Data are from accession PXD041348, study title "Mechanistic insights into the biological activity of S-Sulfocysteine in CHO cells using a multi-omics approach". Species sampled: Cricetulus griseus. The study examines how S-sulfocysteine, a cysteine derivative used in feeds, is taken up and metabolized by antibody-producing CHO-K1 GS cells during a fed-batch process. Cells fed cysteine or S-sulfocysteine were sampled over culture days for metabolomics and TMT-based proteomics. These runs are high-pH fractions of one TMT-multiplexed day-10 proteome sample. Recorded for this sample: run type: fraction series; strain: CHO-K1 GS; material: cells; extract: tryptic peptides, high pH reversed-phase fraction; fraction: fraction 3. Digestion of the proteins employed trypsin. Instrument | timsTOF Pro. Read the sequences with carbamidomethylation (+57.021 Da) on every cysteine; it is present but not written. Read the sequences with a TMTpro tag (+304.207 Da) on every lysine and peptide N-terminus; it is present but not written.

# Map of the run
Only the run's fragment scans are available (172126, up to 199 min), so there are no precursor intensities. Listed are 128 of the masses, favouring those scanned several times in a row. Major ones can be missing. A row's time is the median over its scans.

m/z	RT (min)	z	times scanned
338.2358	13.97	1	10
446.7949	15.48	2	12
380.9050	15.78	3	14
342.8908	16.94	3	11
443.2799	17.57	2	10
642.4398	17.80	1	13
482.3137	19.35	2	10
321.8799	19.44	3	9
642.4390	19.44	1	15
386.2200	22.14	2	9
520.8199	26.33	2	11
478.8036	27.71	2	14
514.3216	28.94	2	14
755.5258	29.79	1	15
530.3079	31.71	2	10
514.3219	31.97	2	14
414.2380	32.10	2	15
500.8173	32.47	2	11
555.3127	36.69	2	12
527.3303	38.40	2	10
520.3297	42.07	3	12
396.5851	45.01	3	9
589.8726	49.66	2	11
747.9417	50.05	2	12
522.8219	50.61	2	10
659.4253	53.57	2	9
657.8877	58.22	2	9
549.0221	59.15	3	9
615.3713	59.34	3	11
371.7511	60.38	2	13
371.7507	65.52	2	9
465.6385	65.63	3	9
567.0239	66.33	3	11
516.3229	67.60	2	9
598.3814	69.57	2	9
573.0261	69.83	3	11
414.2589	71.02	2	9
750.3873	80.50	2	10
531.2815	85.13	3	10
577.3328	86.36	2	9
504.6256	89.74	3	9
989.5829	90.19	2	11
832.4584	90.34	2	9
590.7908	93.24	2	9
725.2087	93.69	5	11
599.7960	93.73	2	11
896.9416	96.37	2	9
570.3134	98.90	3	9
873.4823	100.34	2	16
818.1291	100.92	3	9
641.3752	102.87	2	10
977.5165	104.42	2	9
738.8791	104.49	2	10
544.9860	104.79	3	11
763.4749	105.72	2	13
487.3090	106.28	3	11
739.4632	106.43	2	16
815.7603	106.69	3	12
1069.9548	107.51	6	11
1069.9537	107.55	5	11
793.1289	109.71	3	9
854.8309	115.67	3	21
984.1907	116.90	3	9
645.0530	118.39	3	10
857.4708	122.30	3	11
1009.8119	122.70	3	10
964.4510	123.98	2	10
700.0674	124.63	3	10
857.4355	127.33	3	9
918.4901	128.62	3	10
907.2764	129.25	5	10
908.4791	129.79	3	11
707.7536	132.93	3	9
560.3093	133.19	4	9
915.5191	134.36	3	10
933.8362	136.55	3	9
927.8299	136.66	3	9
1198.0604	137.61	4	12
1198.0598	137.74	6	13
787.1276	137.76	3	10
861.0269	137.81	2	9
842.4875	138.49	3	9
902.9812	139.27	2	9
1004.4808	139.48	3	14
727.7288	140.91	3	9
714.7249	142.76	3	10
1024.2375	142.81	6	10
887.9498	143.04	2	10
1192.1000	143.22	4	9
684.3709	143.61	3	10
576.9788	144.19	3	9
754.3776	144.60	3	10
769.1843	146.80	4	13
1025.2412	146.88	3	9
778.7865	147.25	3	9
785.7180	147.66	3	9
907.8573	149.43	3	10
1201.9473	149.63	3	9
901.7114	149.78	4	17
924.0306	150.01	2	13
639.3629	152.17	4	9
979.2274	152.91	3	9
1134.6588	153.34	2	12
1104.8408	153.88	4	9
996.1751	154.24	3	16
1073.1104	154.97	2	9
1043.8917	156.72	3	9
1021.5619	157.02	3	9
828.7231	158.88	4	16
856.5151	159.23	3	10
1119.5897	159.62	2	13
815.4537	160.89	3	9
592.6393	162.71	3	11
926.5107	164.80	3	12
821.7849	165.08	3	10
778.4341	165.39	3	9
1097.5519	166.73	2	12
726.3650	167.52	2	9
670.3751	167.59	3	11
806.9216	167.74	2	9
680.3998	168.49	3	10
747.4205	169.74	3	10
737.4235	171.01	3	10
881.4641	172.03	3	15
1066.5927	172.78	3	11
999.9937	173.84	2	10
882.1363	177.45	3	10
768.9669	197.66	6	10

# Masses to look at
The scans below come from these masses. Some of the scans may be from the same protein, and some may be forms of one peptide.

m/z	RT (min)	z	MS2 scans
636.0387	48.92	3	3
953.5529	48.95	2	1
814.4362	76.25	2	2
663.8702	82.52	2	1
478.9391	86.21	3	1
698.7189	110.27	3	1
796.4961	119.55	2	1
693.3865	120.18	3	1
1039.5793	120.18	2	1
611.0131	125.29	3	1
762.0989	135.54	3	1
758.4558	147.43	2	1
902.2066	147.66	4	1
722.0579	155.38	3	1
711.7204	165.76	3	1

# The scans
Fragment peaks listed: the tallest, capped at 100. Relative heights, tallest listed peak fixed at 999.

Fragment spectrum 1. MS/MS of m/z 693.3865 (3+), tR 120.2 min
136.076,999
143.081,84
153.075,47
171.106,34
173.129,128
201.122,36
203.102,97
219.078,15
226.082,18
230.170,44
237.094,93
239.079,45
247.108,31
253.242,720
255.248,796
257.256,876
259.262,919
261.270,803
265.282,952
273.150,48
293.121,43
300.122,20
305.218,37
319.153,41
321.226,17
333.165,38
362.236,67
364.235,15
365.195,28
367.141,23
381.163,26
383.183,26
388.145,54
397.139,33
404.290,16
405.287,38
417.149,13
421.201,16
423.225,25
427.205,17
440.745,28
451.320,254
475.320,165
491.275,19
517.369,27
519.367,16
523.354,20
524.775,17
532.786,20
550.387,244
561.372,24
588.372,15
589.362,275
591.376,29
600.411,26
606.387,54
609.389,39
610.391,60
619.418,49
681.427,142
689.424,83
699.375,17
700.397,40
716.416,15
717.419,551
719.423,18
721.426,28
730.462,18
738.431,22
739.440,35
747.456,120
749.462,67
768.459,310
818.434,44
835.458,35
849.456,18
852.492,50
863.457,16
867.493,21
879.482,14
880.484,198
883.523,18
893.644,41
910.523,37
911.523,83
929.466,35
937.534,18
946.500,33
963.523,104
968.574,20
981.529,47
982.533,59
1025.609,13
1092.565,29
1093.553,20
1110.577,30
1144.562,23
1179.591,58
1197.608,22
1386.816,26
Best hit: GLNQYTESISMVK 99%
From: Sialidase-1 (Neu1, B8Y440)
Peak identities: immonium Y 136.076, b4 717.419, y4 768.459, b3 589.362, y1 451.320, y2 550.387, b5 880.484, b2 475.320, y3 681.427, b6-H2O 963.523, a4 689.424, b1 362.236, b8-H2O 1179.591, a5 852.492, b6 981.529, b4-NH3 700.397, b7 1110.577, b7-H2O 1092.565, a3 561.372, b8 1197.608, b7-NH3 1093.553, y6 968.574, b5-NH3 863.457
Looks chimeric with: VITEYLNAQESAK (3+, m/z 692.06): b2 517.369, y3 609.389, y4 738.431, b4 747.456, b5 910.523

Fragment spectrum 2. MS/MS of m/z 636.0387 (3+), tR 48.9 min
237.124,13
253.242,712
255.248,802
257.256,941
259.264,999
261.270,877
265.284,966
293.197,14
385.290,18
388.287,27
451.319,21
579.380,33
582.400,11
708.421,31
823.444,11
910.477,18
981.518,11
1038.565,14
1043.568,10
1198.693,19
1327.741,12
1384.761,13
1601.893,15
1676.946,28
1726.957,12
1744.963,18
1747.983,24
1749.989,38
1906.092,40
Best hit: KTSASDEGAK 90%
From: Sialidase-1 (Neu1, B8Y440)
Peak identities: y3 579.380, y4 708.421, y1 451.319, b6 1198.693, y6 910.477, b8 1384.761, b7 1327.741, y5 823.444, y7 981.518

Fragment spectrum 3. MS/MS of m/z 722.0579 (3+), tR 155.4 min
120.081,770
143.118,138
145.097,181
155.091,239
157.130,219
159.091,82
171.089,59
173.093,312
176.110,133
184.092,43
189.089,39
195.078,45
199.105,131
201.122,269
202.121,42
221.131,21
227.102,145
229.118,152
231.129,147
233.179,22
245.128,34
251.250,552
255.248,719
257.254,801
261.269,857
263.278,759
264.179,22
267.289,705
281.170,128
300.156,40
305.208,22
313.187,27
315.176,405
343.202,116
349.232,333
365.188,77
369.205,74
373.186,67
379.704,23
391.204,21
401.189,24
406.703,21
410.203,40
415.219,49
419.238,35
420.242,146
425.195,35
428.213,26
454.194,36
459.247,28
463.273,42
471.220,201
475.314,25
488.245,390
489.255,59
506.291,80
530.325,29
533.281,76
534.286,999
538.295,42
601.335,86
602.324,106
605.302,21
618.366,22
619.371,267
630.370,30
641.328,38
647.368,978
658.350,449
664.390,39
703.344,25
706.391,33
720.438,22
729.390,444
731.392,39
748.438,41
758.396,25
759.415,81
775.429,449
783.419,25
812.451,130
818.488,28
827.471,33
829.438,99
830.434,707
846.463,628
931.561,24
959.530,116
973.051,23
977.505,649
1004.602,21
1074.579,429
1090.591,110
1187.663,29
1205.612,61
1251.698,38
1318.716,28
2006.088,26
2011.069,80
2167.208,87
Best hit: DNIQALDIFTAGLPESR 99%
From: E3 ubiquitin-protein ligase RNF213 (Rnf213, A0A9J7H2D3)
Peak identities: b2 534.286, b3 647.368, immonium F 120.081, y8 830.434, y9 977.505, b5 846.463, y6 658.350, b4 775.429, y7 729.390, b7 1074.579, y4 488.245, internal TA 173.093, internal LD-CO 201.122, a3 619.371, y4-NH3 471.220, internal TA-CO 145.097, internal LD 229.118, b1 420.242, internal PE 227.102, y10 1090.591, b5-NH3 829.438, y5 601.335, y14++ 759.415, a2 506.291, y3-H2O 373.186, y11 1205.612, y9++ 489.255, internal ALD 300.156, y6-NH3 641.328, y2-NH3 245.128, b8 1187.663, y12 1318.716, internal IQA 313.187, internal QALD 428.213, b4-NH3 758.396

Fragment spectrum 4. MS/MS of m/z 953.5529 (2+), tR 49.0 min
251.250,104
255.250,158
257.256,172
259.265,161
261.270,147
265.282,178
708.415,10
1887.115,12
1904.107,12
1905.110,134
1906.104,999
Best hit: KTSASDEGAK 60%
From: Sialidase-1 (Neu1, B8Y440), if the peptide is right
Peak identities: p 1906.104, y4 708.415

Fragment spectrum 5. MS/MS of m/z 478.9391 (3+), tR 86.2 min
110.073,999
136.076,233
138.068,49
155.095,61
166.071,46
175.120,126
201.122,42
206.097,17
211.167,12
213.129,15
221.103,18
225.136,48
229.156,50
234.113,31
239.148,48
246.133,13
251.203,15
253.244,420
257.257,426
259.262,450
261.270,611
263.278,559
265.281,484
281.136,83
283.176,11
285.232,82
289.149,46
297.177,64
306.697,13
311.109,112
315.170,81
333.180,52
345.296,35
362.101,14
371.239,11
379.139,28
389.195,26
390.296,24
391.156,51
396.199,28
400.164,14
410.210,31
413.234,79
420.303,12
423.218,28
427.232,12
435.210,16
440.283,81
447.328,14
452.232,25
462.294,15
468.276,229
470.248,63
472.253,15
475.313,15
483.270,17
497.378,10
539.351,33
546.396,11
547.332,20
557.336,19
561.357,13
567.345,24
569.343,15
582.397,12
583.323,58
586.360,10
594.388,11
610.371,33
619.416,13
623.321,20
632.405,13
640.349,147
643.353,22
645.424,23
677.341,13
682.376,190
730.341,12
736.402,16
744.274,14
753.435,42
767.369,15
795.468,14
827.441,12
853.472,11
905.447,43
Best hit: YVDLGLGTHR 99%
From: E3 ubiquitin-protein ligase RNF213 (Rnf213, A0A9J7H2D3)
Peak identities: immonium H 110.073, immonium Y 136.076, b1 468.276, b3 682.376, y6 640.349, y1 175.120, a1 440.283, y4 470.248, y5 583.323, y7 753.435, a2 539.351, y3-NH3 396.199, y4-H2O 452.232, b2 567.345, y6-NH3 623.321, y7-NH3 736.402, b4 795.468

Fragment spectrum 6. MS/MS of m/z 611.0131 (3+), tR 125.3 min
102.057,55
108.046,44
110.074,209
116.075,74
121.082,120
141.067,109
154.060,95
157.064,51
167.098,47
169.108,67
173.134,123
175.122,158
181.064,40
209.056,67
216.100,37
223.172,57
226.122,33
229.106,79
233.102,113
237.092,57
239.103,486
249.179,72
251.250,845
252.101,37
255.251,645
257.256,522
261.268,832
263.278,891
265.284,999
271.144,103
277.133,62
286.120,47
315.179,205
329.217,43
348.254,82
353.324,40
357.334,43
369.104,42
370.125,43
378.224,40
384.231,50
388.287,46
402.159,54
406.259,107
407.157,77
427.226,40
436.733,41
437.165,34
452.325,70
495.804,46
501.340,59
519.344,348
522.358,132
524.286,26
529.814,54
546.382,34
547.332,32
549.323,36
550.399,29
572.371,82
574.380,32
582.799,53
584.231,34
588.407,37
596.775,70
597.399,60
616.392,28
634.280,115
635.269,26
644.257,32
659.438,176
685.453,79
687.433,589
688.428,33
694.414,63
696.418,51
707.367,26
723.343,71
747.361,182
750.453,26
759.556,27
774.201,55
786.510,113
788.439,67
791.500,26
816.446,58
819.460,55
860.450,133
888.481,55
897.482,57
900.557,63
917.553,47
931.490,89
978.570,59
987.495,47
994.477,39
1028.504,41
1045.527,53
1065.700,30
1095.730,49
Best hit: TLPAVNALISQDER 99%
From: E3 ubiquitin-protein ligase RNF213 (Rnf213, A0A9J7H2D3)
Peak identities: b4 687.433, b2 519.344, y6 747.361, a4 659.438, y1 175.122, y7 860.450, y5 634.280, b5 786.510, b1 406.259, y8 931.490, b6 900.557, b2-H2O 501.340, y3-NH3 402.159, y9 1045.527, y9-NH3 1028.504, a3 588.407, b3 616.392

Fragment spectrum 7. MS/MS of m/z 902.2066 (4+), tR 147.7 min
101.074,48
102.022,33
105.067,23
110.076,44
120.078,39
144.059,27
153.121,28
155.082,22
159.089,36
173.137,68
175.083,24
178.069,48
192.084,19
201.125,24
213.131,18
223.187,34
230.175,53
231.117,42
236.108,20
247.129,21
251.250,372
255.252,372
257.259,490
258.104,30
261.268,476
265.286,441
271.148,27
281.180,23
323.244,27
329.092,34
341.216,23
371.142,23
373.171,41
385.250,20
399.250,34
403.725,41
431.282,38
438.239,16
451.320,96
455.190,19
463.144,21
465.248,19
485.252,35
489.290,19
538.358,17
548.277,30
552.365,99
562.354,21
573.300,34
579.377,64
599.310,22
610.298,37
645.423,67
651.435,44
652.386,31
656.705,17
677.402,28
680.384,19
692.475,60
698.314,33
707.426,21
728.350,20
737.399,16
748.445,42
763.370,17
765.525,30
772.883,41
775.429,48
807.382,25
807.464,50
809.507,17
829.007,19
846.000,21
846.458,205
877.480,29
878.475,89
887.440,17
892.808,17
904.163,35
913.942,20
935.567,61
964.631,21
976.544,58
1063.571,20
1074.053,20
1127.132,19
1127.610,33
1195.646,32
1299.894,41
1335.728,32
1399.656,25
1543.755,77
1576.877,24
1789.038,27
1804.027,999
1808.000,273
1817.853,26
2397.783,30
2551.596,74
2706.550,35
Best hit: CVIEAVSSACQSQTSVLEGLSCQDLQK 90%
From: E3 ubiquitin-protein ligase RNF213 (Rnf213, A0A9J7H2D3)
Peak identities: y1 451.320, y2 579.377, y3 692.475, b6 976.544, b5 877.480, b3 677.402, y2-NH3 562.354, b7 1063.571, b1 465.248

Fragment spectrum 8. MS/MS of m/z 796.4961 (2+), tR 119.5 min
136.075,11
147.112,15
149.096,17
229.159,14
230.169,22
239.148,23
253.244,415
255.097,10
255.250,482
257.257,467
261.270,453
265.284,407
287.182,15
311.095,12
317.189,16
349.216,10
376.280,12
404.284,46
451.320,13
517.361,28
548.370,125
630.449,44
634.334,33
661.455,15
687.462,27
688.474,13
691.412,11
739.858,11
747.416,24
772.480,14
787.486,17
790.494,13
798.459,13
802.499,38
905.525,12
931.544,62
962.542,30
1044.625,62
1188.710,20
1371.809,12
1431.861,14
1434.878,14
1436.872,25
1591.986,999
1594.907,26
Best hit: VILGDELPK 90%
From: Proteasome subunit beta (Psmb9, G3HQS8)
Peak identities: p 1591.986, y2 548.370, b6 931.544, b7 1044.625, b1 404.284, b3 630.449, b5 802.499, y6 962.542, b2 517.361, b4 687.462, y8 1188.710, p-H2O++ 787.486, y3 661.455, y4-H2O 772.480, y1 451.320, y4 790.494, y5 905.525

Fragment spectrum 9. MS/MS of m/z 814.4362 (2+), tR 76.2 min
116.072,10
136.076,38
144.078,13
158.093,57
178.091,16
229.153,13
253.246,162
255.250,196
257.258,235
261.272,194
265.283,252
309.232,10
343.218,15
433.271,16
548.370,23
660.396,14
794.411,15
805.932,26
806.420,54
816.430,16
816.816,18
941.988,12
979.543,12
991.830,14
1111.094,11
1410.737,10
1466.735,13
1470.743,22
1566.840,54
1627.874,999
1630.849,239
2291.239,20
Best hit: QNIYSGLQASSR 40%
From: E3 ubiquitin-protein ligase RNF213 (Rnf213, A0A9J7H2D3), if the peptide is right
Peak identities: p 1627.874, y1-NH3 158.093, immonium Y 136.076, p-NH3++ 805.932, b1 433.271, b3 660.396

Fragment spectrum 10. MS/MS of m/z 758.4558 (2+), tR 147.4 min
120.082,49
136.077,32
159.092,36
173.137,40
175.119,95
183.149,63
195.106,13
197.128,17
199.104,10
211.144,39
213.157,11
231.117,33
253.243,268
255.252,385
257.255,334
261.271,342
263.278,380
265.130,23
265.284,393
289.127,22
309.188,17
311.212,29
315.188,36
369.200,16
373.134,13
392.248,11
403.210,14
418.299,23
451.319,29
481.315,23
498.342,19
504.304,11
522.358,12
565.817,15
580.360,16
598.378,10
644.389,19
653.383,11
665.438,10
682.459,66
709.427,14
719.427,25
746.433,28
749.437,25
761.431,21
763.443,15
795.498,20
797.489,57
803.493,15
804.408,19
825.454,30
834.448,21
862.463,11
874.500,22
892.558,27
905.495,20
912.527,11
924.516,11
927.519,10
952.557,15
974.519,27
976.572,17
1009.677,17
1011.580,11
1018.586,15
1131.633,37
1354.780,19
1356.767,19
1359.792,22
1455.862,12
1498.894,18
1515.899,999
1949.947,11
Best hit: SLVDDALPLLR 90%
From: E3 ubiquitin-protein ligase RNF213 (Rnf213, A0A9J7H2D3)
Peak identities: p 1515.899, y1 175.119, y6 682.459, y7 797.489, b4 719.427, p-H2O++ 749.437, y4-NH3 481.315, b5 834.448, b6 905.495, y4 498.342, b7 1018.586, b1 392.248, y9 1011.580, y8 912.527, y6-NH3 665.438

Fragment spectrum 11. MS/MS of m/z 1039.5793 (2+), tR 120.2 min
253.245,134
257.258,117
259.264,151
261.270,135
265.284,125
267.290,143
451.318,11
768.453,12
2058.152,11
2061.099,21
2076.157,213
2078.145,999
Best hit: GLNQYTESISMVK 60%
From: Sialidase-1 (Neu1, B8Y440), if the peptide is right
Peak identities: p 2078.145, y4 768.453, y1 451.318

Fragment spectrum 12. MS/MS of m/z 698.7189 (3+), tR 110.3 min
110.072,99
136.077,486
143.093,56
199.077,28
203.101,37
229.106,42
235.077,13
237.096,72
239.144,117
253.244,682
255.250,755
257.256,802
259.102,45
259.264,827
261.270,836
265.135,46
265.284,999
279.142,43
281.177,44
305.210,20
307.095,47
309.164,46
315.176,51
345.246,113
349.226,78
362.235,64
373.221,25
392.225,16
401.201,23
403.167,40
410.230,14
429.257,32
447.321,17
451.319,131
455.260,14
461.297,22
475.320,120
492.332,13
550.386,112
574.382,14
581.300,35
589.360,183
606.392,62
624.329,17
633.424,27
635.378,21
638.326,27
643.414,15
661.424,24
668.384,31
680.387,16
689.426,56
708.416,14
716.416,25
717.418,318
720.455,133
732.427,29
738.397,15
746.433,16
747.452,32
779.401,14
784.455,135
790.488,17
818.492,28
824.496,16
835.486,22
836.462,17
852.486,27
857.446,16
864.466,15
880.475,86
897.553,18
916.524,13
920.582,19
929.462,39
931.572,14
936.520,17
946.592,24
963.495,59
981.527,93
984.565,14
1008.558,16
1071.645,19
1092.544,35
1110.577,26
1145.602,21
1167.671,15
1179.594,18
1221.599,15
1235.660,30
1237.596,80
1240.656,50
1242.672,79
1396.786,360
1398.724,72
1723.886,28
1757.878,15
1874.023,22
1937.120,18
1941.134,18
Relative to scan 1, the neutral mass is about 16.00 Da heavier. Recurring here: that scan's b2, b3, b4, b5, b6, b7, y1 and y2. Shifted by that mass: scan 1's y4 to 784.455, y6 to 984.565.
Best hit: GLNQYTESISM(ox)VK 99%
From: Sialidase-1 (Neu1, B8Y440)
Peak identities: immonium Y 136.077, b4 717.418, b3 589.360, y4 784.455, y4-CH4SO 720.455, y1 451.319, b2 475.320, y2 550.386, b6 981.527, b5 880.475, b1 362.235, a4 689.426, y3-CH4SO 633.424, a5 852.486, b7 1110.577, b8-H2O 1179.594, a2 447.321, y3-NH3 680.387, y6 984.565

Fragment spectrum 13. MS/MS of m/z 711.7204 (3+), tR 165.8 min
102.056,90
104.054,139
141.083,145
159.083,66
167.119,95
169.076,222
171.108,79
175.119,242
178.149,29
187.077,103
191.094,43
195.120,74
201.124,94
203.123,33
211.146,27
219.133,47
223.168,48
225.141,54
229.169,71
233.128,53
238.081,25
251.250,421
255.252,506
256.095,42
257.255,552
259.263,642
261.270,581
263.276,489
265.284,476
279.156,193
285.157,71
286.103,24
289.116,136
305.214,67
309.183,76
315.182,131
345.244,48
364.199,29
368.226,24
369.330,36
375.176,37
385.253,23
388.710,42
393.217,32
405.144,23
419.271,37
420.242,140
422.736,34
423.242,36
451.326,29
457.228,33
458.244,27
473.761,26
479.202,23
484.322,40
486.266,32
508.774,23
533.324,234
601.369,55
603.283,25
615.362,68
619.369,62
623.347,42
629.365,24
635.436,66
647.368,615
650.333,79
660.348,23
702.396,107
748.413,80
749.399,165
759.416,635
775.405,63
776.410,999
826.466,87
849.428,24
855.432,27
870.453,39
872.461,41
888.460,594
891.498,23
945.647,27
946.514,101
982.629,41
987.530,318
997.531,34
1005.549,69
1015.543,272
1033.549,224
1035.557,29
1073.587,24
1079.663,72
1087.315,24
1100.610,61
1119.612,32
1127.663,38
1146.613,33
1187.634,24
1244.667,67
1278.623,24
Best hit: DLNELGSLVEGSMVIPR 99%
From: E3 ubiquitin-protein ligase RNF213 (Rnf213, A0A9J7H2D3)
Peak identities: b4 776.410, y7 759.416, b3 647.368, y8 888.460, y9 987.530, b7-H2O 1015.543, y1 175.119, b2 533.324, b7 1033.549, b1 420.242, immonium M 104.054, y6 702.396, b6 946.514, internal SL 201.124, immonium E 102.056, a4 748.413, a7 1005.549, y5 615.362, whole tag 305.214, y12 1244.667, a3 619.369, y10 1100.610, b5-NH3 872.461, y4 484.322, y8-H2O 870.453, y11 1187.634, y3-NH3 368.226, b3-H2O 629.365, internal EGSM 405.144, y3 385.253

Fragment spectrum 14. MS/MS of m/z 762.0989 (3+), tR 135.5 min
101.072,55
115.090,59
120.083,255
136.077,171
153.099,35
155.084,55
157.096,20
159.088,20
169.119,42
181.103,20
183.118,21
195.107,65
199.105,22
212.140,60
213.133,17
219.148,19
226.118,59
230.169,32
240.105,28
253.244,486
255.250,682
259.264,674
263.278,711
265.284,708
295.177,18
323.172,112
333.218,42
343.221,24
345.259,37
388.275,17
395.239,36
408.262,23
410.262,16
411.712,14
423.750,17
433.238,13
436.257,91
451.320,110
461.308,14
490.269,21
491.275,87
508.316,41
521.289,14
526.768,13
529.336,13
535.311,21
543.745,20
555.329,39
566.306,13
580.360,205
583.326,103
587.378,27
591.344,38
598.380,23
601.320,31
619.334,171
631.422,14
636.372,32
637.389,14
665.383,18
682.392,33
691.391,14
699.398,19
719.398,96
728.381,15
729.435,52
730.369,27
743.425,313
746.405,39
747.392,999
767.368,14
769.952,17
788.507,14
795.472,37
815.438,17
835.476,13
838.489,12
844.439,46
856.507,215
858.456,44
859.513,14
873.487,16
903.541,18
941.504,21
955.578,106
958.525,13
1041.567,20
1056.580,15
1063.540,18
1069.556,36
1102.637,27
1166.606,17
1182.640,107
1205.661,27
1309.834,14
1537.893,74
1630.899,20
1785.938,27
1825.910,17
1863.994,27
Best hit: GEQQPPQLFVLYEK 99%
From: Sialidase-1 (Neu1, B8Y440)
Peak identities: b4 747.392, y3 743.425, immonium F 120.083, y4 856.507, y2 580.360, immonium Y 136.077, b3 619.334, internal QPP 323.172, y1 451.320, b8 1182.640, y5 955.578, internal PPQLF 583.326, a4 719.398, internal PPQL 436.257, b2 491.275, y10 1537.893, immonium Q 101.072, b5 844.439, a3 591.344, b7 1069.556, internal PPQLFV 682.392, b3-H2O 601.320, y6 1102.637, b4-NH3 730.369, b6 941.504, a7 1041.567, y4-H2O 838.489

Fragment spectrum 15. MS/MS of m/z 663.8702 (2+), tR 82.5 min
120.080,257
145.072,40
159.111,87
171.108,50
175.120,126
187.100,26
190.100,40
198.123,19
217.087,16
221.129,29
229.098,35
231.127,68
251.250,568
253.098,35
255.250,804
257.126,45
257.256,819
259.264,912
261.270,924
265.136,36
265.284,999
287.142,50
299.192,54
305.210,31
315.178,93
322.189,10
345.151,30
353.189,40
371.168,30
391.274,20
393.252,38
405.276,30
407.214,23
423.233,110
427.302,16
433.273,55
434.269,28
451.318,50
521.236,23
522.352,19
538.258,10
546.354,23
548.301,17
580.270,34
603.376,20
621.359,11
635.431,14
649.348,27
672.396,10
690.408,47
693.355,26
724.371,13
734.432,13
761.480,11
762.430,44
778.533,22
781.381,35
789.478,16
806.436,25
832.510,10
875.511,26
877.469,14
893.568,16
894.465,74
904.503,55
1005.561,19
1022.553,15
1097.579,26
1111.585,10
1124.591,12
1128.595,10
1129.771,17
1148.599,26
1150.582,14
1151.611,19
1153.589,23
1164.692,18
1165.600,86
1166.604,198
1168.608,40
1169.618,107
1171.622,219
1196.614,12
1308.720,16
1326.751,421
Best hit: QIGSVDTFR 90%
From: Sialidase-1 (Neu1, B8Y440)
Peak identities: immonium F 120.080, y1 175.120, y3 423.233, y8 894.465, b1 433.273, b6 904.503, b4 690.408, y7 781.381, a1 405.276, b2 546.354, y4-NH3 521.236, b3 603.376, b7 1005.561, b5 789.478, y6 724.371, a5 761.480, y2 322.189, b4-H2O 672.396, y4 538.258

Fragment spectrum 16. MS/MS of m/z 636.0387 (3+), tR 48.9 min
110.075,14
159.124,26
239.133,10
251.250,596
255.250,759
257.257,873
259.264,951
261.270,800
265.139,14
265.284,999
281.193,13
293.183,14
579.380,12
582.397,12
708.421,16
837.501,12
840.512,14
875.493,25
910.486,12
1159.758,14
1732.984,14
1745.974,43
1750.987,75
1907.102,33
The same precursor as scan 2 and at about the same time. The peaks in common include scan 2's y3, y4 and y6.
Best hit: KTSASDEGAK 90%
From: Sialidase-1 (Neu1, B8Y440)
Peak identities: y4 708.421, y6 910.486, y3 579.380

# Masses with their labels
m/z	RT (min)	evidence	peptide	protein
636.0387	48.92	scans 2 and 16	KTSASDEGAK	Neu1
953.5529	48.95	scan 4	KTSASDEGAK (uncertain)	Neu1, if the peptide is right
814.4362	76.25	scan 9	QNIYSGLQASSR (only a guess)	Rnf213, if the peptide is right
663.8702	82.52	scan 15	QIGSVDTFR	Neu1
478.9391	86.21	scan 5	YVDLGLGTHR	Rnf213
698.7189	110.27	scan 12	GLNQYTESISM(ox)VK	Neu1
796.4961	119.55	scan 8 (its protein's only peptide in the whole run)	VILGDELPK	Psmb9 (rests on one peptide)
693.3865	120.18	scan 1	GLNQYTESISMVK	Neu1
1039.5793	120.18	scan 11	GLNQYTESISMVK (uncertain)	Neu1, if the peptide is right
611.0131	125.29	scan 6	TLPAVNALISQDER	Rnf213
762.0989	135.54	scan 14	GEQQPPQLFVLYEK	Neu1
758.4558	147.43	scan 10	SLVDDALPLLR	Rnf213
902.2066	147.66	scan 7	CVIEAVSSACQSQTSVLEGLSCQDLQK	Rnf213
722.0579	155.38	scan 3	DNIQALDIFTAGLPESR	Rnf213
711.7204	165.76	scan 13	DLNELGSLVEGSMVIPR	Rnf213

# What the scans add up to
- Scans 1, 2, 12, 14, 15 and 16: 4 peptides of Sialidase-1 (Neu1, B8Y440). These scans cover residues 65-73, 93-102 and 377-403 of its 410 residues. Scans 4 and 11 may belong here too.
- Scans 3, 5, 6, 7, 10 and 13: 6 peptides of E3 ubiquitin-protein ligase RNF213 (Rnf213, A0A9J7H2D3). These scans cover residues 452-468, 1031-1057, 3016-3032, 3152-3161, 4429-4439 and 4704-4717 of its 5214 residues. Scan 9 may belong here too.